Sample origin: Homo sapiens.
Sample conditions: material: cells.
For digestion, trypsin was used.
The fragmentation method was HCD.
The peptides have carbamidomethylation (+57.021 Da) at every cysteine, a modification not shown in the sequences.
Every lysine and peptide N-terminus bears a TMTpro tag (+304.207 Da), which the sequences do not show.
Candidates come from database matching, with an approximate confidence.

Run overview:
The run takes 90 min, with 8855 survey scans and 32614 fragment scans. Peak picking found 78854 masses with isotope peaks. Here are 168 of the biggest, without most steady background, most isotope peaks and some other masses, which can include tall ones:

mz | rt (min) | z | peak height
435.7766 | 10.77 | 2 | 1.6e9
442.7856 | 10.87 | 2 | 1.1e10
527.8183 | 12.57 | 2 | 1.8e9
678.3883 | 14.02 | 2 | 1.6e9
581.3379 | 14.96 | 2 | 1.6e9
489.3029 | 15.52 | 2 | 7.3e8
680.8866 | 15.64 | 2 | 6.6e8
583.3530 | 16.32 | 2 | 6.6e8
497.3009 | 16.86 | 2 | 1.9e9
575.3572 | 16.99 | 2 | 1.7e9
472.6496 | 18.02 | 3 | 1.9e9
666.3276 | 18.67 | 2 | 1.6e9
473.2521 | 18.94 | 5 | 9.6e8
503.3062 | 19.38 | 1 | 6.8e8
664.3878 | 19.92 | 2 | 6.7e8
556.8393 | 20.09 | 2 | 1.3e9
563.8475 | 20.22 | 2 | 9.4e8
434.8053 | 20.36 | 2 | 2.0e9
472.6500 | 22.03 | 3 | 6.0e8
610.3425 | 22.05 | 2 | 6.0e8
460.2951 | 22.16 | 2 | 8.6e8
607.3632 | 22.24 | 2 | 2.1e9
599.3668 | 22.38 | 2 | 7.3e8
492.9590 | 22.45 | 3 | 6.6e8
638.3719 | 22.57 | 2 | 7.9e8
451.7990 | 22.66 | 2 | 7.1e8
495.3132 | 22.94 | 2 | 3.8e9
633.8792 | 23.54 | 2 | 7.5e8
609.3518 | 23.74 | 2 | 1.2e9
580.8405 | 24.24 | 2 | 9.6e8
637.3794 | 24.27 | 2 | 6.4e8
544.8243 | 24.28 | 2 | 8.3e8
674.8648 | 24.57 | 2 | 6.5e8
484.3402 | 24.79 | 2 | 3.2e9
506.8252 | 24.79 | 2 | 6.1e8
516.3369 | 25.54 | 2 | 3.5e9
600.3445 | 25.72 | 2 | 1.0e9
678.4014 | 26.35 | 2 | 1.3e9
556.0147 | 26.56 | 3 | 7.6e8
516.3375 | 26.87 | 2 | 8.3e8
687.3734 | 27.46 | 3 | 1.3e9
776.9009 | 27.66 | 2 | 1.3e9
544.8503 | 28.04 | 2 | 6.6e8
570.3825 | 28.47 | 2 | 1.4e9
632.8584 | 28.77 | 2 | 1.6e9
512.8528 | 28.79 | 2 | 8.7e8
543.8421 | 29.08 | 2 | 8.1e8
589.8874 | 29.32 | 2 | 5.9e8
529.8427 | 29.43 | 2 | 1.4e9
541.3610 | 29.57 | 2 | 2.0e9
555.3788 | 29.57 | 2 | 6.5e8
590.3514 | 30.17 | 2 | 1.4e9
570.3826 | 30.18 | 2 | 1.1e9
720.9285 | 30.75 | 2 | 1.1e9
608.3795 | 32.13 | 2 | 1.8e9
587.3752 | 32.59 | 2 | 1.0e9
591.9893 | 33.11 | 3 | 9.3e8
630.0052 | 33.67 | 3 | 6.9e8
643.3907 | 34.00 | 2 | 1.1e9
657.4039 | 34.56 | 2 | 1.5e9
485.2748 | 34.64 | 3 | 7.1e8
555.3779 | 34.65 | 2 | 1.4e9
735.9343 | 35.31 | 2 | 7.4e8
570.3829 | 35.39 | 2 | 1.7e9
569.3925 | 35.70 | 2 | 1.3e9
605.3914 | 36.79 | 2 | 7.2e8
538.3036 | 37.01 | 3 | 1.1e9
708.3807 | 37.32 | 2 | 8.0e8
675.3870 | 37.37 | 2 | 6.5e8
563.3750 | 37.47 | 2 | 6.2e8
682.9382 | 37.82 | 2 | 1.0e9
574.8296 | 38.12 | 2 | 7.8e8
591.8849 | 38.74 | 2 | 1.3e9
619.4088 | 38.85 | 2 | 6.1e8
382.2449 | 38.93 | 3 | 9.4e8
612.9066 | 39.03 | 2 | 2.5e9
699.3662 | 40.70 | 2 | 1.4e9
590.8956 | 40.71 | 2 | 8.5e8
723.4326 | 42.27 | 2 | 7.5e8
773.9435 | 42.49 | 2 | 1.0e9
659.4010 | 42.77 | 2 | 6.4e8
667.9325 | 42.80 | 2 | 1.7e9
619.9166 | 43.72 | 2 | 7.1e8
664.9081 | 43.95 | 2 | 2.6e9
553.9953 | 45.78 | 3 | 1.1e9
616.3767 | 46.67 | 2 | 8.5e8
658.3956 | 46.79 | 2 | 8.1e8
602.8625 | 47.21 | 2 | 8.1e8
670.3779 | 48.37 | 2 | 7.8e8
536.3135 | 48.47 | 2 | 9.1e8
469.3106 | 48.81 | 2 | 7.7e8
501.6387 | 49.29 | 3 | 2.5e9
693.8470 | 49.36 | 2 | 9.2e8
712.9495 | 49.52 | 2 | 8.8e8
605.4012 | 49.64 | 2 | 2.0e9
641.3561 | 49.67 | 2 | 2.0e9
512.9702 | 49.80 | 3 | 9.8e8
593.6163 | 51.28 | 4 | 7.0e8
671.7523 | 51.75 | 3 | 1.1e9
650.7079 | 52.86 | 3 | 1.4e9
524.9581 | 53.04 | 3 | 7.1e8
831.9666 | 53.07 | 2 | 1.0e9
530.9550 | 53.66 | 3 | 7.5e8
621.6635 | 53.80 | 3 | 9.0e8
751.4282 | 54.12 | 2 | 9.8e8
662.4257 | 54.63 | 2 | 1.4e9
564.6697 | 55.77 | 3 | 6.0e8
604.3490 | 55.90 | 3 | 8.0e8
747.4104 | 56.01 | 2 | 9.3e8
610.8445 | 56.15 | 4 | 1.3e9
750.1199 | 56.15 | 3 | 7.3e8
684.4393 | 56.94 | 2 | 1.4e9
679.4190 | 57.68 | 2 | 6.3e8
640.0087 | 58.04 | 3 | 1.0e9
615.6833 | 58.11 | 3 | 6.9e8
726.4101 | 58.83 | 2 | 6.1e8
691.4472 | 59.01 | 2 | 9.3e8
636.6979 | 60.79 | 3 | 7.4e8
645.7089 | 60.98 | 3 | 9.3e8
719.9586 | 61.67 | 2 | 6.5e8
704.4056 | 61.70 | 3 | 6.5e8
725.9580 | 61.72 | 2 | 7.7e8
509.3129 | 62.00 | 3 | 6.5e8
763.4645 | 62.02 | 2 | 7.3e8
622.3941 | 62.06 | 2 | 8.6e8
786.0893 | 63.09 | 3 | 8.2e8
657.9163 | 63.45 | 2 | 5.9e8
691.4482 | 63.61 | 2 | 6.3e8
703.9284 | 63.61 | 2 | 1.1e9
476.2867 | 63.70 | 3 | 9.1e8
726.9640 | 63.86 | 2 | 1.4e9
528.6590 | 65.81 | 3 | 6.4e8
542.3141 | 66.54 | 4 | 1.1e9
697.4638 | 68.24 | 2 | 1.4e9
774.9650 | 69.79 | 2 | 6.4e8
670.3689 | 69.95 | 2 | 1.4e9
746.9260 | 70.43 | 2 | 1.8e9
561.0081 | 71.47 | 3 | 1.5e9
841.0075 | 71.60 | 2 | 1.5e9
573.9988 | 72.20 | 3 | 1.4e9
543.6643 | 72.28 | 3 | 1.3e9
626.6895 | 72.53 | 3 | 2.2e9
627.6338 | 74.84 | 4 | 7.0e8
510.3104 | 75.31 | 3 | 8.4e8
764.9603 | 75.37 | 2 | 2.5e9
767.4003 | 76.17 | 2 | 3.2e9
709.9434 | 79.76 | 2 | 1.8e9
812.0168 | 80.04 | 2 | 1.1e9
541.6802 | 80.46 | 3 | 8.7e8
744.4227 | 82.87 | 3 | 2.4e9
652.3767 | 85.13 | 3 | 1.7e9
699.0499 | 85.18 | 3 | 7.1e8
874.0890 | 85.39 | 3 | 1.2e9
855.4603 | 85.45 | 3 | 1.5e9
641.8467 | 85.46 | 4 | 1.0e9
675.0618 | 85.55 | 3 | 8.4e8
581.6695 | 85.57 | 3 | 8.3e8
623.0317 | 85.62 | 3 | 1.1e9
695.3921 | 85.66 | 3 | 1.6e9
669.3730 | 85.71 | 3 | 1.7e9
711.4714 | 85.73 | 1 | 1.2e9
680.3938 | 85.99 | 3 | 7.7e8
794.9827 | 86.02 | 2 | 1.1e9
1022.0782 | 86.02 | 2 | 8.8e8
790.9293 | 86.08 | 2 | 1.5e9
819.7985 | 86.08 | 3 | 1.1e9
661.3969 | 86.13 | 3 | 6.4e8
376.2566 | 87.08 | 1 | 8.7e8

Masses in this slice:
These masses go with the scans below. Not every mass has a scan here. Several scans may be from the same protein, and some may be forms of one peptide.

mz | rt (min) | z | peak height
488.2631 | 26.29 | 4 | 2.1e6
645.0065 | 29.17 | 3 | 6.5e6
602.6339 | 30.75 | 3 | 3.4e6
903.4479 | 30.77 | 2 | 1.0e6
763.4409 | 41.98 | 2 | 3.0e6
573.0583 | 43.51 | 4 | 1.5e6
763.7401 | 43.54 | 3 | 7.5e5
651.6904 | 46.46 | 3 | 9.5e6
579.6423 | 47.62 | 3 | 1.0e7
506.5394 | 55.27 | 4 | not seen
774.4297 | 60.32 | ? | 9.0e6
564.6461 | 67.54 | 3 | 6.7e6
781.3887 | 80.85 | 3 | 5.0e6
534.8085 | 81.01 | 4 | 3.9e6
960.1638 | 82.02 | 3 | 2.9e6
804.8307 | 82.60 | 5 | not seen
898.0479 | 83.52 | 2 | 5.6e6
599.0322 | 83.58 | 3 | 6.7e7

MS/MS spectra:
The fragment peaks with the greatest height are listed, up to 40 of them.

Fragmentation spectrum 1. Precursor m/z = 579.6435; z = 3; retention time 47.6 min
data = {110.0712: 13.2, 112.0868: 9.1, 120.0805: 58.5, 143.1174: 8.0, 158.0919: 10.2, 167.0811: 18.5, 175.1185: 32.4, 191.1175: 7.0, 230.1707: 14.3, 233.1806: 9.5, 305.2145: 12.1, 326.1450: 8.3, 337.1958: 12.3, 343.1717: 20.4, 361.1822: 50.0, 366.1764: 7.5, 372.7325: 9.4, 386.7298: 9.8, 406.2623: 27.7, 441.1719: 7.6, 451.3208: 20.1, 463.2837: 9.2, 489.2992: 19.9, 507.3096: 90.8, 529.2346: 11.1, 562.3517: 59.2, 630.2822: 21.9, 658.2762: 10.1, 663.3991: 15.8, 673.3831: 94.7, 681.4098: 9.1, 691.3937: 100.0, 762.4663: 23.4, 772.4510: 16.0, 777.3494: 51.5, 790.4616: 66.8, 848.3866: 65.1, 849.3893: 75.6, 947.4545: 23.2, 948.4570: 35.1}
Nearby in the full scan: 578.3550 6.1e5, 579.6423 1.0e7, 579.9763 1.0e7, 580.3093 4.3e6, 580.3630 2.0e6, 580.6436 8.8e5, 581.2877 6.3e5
Assignments: y1+ +R (175.1185), y3+ +GE(-18.01) (343.1717), y5+ +AD (529.2346), y6+ +T (630.2822), y7+ +F (777.3494), y8+ +A (848.3866), y9+ +V (947.4545), b1+ +T (406.2623), b2+ +T (507.3096), b4+ +PS (691.3937), b5+ +V (790.4616), y1-NH3+ (158.0919), y3-NH3+ (326.1450), y4-NH3+ (441.1719), b2-H2O+ (489.2992), b4-H2O+ (673.3831), b5-H2O+ (772.4510), a4+ (663.3991), a5+ (762.4663), R-NH3 immonium (112.0868), F immonium (120.0805), tag ion (305.2145)
Call: TTPSVVAFTADGE(-18.01)R
Probability correct: 55%
Also possible: TTPSVVAFTAD(-18.01)GER (confidence 30%)
The site of the modification is ambiguous.
From: Stress-70 protein, mitochondrial (HSPA9, P38646)

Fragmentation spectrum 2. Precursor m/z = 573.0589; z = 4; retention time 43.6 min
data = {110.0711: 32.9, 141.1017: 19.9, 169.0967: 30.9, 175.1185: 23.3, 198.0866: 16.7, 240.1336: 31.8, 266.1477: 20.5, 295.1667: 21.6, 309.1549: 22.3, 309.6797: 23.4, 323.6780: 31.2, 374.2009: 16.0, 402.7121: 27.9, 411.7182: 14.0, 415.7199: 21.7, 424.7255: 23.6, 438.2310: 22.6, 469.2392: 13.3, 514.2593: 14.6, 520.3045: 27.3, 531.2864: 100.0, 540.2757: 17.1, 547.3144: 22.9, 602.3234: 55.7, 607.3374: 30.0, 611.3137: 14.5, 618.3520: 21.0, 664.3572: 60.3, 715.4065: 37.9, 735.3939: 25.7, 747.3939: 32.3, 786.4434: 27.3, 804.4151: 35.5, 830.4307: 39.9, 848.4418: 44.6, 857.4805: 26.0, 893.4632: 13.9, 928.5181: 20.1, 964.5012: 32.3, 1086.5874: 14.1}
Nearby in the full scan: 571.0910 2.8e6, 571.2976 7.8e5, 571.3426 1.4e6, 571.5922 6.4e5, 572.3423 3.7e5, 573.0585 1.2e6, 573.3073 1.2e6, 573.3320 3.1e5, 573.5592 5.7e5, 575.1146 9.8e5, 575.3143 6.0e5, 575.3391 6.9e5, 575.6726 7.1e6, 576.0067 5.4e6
Assignments: y1+ +R (175.1185), y5+ (531.2864), y5++ (266.1477), y6+ +A (602.3234), y7+ +L (715.4065), y8+ +A (786.4434), y9+ +A (857.4805), y10+ +A (928.5181), y12+ +SA (1086.5874), b3+ +SGA (520.3045), b4+ +S (607.3374), b5+ +G (664.3572), b6+ +A (735.3939), b8+ +SA (893.4632), b9+ +A (964.5012), y5-NH3+ (514.2593), b7-H2O+ (804.4151), internal AP-CO (141.1017), internal AP (169.0967), internal AAP (240.1336), internal PAASAA (469.2392)
Call: SGASGASAAPAASAAAALAPSATR
Probability correct: 99%
From: Centromere protein V (CENPV, Q7Z7K6)

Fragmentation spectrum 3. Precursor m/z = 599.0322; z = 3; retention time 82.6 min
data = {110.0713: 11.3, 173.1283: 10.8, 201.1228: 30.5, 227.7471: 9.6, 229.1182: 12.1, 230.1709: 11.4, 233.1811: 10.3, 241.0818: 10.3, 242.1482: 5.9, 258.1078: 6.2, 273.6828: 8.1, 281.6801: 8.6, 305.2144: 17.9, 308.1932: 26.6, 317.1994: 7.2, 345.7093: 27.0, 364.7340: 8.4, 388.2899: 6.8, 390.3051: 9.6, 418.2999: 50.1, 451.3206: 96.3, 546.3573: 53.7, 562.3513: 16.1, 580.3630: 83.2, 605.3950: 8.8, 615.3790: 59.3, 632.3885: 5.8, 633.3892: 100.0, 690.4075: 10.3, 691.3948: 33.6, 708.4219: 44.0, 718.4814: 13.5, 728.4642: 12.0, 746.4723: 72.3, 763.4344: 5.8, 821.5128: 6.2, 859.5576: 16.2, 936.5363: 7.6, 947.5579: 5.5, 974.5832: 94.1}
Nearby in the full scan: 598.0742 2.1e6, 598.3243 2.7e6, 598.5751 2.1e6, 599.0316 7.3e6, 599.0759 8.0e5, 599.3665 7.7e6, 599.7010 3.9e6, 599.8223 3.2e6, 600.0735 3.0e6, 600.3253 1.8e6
Assignments: y1+ +K (451.3206), y2+ +E (580.3630), y3+ +Q (708.4219), y4+ +I (821.5128), y5+ +D (936.5363), b1+ +I (418.2999), b2+ +Q (546.3573), b3+ +S (633.3892), b4+ +L (746.4723), b5+ +L (859.5576), b6+ +D (974.5832), y2-H2O+ (562.3513), y2-H2O++ (281.6801), y3-H2O+ (690.4075), y3-NH3+ (691.3948), y3-H2O++ (345.7093), b3-H2O+ (615.3790), b4-H2O+ (728.4642), a1+ (390.3051), a3+ (605.3950), a4+ (718.4814), internal SL-CO (173.1283), internal SL (201.1228), internal LD (229.1182), internal IQ (242.1482), internal QE (258.1078), tag ion (305.2144)
Call: IQSLLDIQEK
Probability correct: 99%
From: Ubiquitin carboxyl-terminal hydrolase 7 (USP7, Q93009)

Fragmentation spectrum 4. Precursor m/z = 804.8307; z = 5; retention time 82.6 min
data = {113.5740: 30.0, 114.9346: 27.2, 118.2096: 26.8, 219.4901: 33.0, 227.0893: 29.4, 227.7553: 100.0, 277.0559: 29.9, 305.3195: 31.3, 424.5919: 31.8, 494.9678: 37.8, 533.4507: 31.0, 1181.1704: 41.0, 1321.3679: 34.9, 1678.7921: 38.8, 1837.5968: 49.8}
Assignments: -
Call: unknown

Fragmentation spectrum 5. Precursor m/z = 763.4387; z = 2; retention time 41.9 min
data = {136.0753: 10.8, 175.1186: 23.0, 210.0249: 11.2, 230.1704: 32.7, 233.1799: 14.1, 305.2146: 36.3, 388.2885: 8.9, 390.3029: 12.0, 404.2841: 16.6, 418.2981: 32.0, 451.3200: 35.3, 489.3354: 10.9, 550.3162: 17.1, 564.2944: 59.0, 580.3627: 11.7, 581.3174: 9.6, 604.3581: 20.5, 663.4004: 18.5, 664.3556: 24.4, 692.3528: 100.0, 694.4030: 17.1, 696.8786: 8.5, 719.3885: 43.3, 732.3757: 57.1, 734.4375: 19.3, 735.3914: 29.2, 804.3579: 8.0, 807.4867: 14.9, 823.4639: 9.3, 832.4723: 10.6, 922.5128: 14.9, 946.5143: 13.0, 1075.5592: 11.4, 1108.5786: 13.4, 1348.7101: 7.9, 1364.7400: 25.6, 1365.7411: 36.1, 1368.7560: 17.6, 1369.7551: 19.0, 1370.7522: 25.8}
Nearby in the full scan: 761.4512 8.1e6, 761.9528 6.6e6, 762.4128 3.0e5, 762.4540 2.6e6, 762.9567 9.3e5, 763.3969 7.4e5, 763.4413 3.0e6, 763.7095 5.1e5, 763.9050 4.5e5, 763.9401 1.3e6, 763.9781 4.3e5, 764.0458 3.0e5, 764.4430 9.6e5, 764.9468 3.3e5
Assignments: y1+ +K (451.3200), y2+ +E (580.3627), y3+ +N (694.4030), y4+ +L (807.4867), y5+ +D (922.5128), y7+ +AD (1108.5786), b1+ +L (418.2981), b2+ +A (489.3354), b3+ +D (604.3581), b4+ +D (719.3885), b5+ +L (832.4723), b6+ +N (946.5143), b7+ +E (1075.5592), a1+ (390.3029), tag ion (305.2146)
Call: LADDLNEK
Probability correct: 99%
From: Myocardin-related transcription factor B (MRTFB, Q9ULH7) (or a close relative)

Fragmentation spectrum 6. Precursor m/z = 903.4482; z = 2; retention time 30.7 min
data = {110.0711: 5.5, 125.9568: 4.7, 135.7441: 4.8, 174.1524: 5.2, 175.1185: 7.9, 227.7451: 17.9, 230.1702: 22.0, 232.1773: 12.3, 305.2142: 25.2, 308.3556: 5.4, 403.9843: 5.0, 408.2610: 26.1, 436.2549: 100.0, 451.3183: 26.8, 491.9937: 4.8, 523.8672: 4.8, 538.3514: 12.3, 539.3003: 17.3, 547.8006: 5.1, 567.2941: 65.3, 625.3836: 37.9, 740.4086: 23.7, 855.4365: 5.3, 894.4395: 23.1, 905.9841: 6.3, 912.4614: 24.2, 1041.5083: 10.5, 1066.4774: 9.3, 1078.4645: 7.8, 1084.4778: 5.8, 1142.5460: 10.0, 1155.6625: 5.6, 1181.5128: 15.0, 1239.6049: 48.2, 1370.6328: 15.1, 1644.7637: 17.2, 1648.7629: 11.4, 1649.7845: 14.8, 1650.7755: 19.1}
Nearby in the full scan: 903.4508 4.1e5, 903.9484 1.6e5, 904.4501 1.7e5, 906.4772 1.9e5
Assignments: y1+ +K (451.3183), y2+ +S (538.3514), y3+ +S (625.3836), y4+ +D (740.4086), y5+ +D (855.4365), y6+ +G (912.4614), y7+ +E (1041.5083), y8+ +T (1142.5460), y9+ +P (1239.6049), y10+ +M (1370.6328), b1+ +M (436.2549), b2+ +M (567.2941), b5+ +PTE (894.4395), b7+ +GD (1066.4774), b8+ +D (1181.5128), a1+ (408.2610), a2+ (539.3003), tag ion (305.2142)
Call: MMPTEGDDSSK
Probability correct: 99%
From: Ubiquitin carboxyl-terminal hydrolase 7 (USP7, Q93009)

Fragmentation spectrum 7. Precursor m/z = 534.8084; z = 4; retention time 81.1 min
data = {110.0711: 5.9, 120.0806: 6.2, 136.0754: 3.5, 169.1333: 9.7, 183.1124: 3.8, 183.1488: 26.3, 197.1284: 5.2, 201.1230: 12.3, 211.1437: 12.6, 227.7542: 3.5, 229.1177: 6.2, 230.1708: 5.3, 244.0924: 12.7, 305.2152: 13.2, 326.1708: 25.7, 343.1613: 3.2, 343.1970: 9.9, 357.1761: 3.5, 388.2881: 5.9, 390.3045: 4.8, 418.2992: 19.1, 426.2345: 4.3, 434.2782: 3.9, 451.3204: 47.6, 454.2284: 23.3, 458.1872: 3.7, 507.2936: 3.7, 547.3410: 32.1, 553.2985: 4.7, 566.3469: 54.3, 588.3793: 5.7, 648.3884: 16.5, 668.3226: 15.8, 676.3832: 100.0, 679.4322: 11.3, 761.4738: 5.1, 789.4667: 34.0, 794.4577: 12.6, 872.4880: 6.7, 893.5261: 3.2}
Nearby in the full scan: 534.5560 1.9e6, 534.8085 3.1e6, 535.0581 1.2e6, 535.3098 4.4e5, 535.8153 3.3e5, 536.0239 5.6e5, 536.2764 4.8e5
Assignments: y1+ +K (451.3204), y2+ +D (566.3469), y3+ +I (679.4322), y4+ +D (794.4577), y5+ +V (893.5261), b1+ +I (418.2992), b2+ +E (547.3410), b3+ +E (676.3832), b4+ +I (789.4667), a1+ (390.3045), a3+ (648.3884), a4+ (761.4738), internal IP-CO (183.1488), internal LD-CO (201.1230), internal IP (211.1437), internal LD (229.1177), internal DQ (244.0924), internal PLD (326.1708), internal DQV (343.1613), internal LDQ (357.1761), internal PLDQ (454.2284), internal DQVD (458.1872), internal PLDQV (553.2985), internal PLDQVD (668.3226), tag ion (305.2152)
Call: IEEIPLDQVDIDK picked at isotope +1
Probability correct: 99%
From: Ubiquitin carboxyl-terminal hydrolase 7 (USP7, Q93009)

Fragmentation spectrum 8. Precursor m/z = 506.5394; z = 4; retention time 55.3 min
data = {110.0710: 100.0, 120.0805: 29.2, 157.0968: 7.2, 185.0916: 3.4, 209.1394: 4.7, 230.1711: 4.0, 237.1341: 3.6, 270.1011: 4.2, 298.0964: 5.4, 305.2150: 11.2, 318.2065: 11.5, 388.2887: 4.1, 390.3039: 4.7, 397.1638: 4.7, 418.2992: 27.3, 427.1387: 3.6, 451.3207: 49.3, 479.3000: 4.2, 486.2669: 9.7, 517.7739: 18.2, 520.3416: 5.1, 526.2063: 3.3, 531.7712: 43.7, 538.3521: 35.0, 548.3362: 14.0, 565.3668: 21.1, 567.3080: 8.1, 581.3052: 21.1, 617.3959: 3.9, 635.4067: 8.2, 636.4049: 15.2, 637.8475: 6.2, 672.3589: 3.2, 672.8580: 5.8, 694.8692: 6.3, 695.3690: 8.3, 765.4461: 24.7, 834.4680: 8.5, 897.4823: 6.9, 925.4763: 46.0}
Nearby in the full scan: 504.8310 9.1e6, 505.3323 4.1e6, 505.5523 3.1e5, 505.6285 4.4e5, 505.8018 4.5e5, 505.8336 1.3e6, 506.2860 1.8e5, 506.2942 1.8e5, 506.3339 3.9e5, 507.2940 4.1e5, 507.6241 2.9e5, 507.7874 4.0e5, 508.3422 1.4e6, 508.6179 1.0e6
Assignments: y1+ +K (451.3207), y2+ +S (538.3521), y3+ +P (635.4067), y3++ (318.2065), b1+ +L (418.2992), b2+ +F (565.3668), b3+ +A (636.4049), b4+ +E (765.4461), b5+ +C (925.4763), b6++ +H (531.7712), b7++ +V (581.3052), b8++ +I (637.8475), b9++ +N (694.8692), y2-H2O+ (520.3416), y3-H2O+ (617.3959), a1+ (390.3039), a5+ (897.4823), internal PS-CO (157.0968), internal PS (185.0916), internal HV-CO (209.1394), internal HV (237.1341), internal CH-CO (270.1011), internal CH (298.0964), internal CHV (397.1638), internal ECH (427.1387), internal ECHV (526.2063), H immonium (110.0710), F immonium (120.0805), tag ion (305.2150), b9++ iso1 (695.3690)
Call: LFAECHVINPSK
Probability correct: 99%
From: E3 ubiquitin-protein ligase ARIH1 (ARIH1, Q9Y4X5)

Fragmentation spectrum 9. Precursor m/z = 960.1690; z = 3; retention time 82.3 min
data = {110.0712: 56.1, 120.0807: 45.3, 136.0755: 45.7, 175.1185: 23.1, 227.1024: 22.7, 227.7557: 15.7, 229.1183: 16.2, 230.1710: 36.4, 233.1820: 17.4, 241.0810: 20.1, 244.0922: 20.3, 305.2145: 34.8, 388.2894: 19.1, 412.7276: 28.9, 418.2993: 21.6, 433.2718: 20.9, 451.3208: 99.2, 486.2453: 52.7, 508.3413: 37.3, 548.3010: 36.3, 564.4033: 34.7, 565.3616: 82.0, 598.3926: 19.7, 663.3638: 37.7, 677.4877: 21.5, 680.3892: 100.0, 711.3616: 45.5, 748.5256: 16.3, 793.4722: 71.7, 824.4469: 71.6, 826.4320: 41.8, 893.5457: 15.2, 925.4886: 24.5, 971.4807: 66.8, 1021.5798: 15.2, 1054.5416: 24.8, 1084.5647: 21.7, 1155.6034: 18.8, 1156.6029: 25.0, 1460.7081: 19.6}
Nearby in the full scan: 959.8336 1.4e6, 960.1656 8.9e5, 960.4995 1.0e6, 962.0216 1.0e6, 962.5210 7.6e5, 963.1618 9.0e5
Assignments: -
Call: no peptide assigned
Seems to contain ions of: QDYLM(+15.99)LATLDENEEVIDGGK, charge 3, m/z 959.83; its peaks: y1+ (451.3208), y2+ (508.3413), b2+ (548.3010), y3+ (565.3616), y4+ (680.3892), b3+ (711.3616), y5+ (793.4722), b4+ (824.4469), b5+ (971.4807), y7+ (1021.5798), b6+ (1084.5647), b7+ (1155.6034)

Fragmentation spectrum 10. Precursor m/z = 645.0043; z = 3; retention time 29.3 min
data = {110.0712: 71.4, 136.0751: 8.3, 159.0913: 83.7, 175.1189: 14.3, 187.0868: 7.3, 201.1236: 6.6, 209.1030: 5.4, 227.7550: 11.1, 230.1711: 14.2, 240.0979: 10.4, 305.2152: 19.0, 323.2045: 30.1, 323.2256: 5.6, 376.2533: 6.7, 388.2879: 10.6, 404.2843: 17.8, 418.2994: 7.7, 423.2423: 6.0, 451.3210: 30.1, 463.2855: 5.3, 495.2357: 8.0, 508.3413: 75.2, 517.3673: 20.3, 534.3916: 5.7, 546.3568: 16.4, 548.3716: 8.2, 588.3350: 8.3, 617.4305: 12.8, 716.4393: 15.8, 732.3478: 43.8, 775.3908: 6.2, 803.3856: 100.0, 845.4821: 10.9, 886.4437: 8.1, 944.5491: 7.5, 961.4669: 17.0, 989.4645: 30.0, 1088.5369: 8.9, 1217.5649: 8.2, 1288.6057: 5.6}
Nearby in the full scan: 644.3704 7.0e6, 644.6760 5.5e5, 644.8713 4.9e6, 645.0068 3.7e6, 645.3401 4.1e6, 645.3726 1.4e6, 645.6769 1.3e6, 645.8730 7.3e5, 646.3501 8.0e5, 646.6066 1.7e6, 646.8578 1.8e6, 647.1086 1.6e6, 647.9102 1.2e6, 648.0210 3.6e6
Assignments: y1+ +K (451.3210), y2+ +G (508.3413), y3++ +H (323.2045), y4+ +A (716.4393), y5+ +E (845.4821), y5++ (423.2423), y6+ +V (944.5491), b1+ +A (376.2533), b2+ +S (463.2855), b5+ +N(-17.03)GD (732.3478), b6+ +A (803.3856), b7+ +W (989.4645), b8+ +V (1088.5369), b9+ +E (1217.5649), b10+ +A (1288.6057), a6+ (775.3908), a7+ (961.4669), internal AH (209.1030), H immonium (110.0712), W immonium (159.0913), tag ion (305.2152)
Call: ASN(-17.03)GDAWVEAHGK
Probability correct: 70%
From: Stress-70 protein, mitochondrial (HSPA9, P38646), if the peptide is right

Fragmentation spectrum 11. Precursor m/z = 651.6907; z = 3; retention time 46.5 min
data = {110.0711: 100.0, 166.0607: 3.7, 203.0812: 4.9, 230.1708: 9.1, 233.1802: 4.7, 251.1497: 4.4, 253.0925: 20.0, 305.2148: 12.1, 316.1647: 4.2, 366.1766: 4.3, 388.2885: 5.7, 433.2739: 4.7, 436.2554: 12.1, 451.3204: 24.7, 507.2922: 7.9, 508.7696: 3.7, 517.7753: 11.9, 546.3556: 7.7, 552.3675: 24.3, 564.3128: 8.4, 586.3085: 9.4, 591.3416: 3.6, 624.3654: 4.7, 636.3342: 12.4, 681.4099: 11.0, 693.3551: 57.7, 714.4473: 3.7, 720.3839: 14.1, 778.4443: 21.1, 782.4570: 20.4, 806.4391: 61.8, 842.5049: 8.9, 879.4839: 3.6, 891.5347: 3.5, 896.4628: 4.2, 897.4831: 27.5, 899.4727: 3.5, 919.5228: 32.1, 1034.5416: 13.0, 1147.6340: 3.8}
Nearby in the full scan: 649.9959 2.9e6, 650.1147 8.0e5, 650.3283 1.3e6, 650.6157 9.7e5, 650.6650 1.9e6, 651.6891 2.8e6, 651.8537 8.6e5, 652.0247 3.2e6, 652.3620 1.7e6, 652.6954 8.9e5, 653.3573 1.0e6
Assignments: y1+ +K (451.3204), y2+ +T (552.3675), y3+ +E (681.4099), y4+ +T (782.4570), y5+ +D (897.4831), y6+ +H (1034.5416), y6++ (517.7753), y7+ +I (1147.6340), b1+ +M (436.2554), b2+ +A (507.2922), b3+ +E (636.3342), b4+ +G (693.3551), b5+ +I (806.4391), b6+ +I (919.5228), b8++ +HD (586.3085), y6-H2O++ (508.7696), a5+ (778.4443), a6+ (891.5347), internal IH (251.1497), internal HD (253.0925), internal IHD (366.1766), H immonium (110.0711), tag ion (305.2148)
Call: MAEGIIHDTETK
Probability correct: 99%
From: Stress-70 protein, mitochondrial (HSPA9, P38646)

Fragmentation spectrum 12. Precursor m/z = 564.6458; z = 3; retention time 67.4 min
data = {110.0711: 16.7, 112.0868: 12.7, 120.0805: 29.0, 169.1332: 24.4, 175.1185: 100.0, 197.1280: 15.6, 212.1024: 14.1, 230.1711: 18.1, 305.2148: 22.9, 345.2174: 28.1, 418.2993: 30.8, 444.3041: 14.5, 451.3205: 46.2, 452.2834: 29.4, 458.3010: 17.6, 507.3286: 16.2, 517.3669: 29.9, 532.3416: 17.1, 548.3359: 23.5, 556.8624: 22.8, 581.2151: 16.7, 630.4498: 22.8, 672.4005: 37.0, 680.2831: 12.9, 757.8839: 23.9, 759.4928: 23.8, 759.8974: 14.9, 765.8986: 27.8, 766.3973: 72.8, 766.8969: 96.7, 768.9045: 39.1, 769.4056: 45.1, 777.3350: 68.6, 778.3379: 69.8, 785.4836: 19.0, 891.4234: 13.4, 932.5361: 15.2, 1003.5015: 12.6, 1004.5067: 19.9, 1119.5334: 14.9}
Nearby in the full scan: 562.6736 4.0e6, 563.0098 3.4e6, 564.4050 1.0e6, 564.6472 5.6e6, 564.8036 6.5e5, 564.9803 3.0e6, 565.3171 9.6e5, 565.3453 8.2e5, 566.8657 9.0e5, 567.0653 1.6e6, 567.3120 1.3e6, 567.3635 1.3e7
Assignments: y1+ +R (175.1185), y4+ +MCD (581.2151), y5+ +V (680.2831), y6+ +P (777.3350), y8+ +LL (1003.5015), b1+ +I (418.2993), b3++ +RD (345.2174), b5++ +LL (458.3010), b3-NH3+ (672.4005), b4-NH3+ (785.4836), R-NH3 immonium (112.0868), tag ion (305.2148)
Call: IRDLLPVMCDR
Probability correct: 99%
From: Ubiquitin carboxyl-terminal hydrolase 7 (USP7, Q93009)

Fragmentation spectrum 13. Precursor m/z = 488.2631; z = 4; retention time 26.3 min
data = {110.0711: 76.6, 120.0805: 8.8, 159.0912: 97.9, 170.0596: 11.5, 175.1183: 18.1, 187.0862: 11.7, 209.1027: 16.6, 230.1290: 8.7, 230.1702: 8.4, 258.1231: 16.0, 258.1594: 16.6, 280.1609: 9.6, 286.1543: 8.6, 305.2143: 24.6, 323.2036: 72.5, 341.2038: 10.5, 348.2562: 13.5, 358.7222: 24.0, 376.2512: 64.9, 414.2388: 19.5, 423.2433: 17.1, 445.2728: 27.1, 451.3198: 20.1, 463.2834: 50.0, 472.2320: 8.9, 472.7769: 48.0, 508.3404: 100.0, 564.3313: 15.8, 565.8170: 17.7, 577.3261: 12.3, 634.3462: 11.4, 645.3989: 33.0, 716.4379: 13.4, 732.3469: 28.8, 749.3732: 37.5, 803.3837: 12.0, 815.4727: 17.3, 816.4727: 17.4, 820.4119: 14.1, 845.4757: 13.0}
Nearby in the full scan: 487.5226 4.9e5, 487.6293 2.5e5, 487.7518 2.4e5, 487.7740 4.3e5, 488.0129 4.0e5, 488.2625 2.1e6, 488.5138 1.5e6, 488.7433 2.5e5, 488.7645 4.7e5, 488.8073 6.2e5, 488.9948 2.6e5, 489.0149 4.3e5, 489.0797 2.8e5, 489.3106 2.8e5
Assignments: y1+ +K (451.3198), y2+ +G (508.3404), y3+ +H (645.3989), y3++ (323.2036), y4+ +A (716.4379), y4++ (358.7222), y5+ +E (845.4757), y5++ (423.2433), y6++ +V (472.7769), y7++ +W (565.8170), b1+ +A (376.2512), b2+ +S (463.2834), b3+ +N (577.3261), b4+ +G (634.3462), b5+ +D (749.3732), b6+ +A (820.4119), y5-H2O++ (414.2388), b2-H2O+ (445.2728), b5-NH3+ (732.3469), b6-NH3+ (803.3837), a1+ (348.2562), internal AH (209.1027), internal AW-CO (230.1290), internal AW (258.1231), internal WV-CO (258.1594), internal WV (286.1543), H immonium (110.0711), W immonium (159.0912), tag ion (305.2143)
Call: ASNGDAWVEAHGK
Probability correct: 99%
From: Stress-70 protein, mitochondrial (HSPA9, P38646)

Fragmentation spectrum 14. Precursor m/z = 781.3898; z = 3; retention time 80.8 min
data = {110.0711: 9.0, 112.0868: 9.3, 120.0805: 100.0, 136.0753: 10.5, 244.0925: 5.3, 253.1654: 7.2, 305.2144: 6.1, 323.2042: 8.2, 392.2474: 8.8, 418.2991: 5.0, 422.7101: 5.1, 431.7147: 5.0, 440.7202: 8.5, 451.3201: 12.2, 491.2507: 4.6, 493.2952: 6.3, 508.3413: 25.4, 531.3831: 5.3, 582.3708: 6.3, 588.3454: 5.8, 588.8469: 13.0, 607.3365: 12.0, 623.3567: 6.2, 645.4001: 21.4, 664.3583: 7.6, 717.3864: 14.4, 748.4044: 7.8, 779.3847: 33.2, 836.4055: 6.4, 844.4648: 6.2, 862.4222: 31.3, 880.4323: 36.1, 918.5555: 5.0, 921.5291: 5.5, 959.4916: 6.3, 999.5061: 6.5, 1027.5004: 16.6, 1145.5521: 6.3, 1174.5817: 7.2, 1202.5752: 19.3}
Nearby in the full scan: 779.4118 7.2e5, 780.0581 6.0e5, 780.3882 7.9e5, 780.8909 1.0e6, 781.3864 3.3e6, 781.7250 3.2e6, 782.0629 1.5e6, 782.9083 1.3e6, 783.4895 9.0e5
Assignments: -
Call: no confident match

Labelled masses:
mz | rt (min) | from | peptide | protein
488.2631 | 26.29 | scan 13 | ASNGDAWVEAHGK | HSPA9
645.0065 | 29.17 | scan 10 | ASN(-17.03)GDAWVEAHGK (uncertain) | HSPA9, if the peptide is right
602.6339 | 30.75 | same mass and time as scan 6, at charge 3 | MMPTEGDDSSK | USP7
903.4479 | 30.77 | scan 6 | MMPTEGDDSSK | USP7
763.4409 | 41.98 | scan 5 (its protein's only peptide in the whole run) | LADDLNEK | MRTFB (or a close relative) (rests on one peptide)
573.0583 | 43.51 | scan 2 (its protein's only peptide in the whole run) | SGASGASAAPAASAAAALAPSATR | CENPV (rests on one peptide)
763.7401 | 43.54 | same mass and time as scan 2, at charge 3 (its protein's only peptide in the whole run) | SGASGASAAPAASAAAALAPSATR | CENPV (rests on one peptide)
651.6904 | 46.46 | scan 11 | MAEGIIHDTETK | HSPA9
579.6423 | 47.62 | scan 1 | TTPSVVAFTADGE(-18.01)R (site uncertain) | HSPA9
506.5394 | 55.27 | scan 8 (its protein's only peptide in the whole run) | LFAECHVINPSK | ARIH1 (rests on one peptide)
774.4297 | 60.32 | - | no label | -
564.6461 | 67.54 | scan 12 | IRDLLPVMCDR | USP7
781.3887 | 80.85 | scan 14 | no label | -
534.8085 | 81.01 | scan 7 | IEEIPLDQVDIDK picked at isotope +1 | USP7
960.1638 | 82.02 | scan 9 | no label | -
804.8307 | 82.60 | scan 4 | no label | -
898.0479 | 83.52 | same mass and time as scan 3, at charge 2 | IQSLLDIQEK | USP7
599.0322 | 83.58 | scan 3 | IQSLLDIQEK | USP7

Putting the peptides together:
- Scans 1, 11 and 13: 3 peptides of Stress-70 protein, mitochondrial (HSPA9, P38646). These scans cover residues 86-99, 147-159 and 584-595 of its 679 residues. Scan 10 may belong here too.
- Scans 3, 6, 7 and 12: 4 peptides of Ubiquitin carboxyl-terminal hydrolase 7 (USP7, Q93009). These scans cover residues 244-254, 713-723, 972-984 and 1024-1033 of its 1102 residues.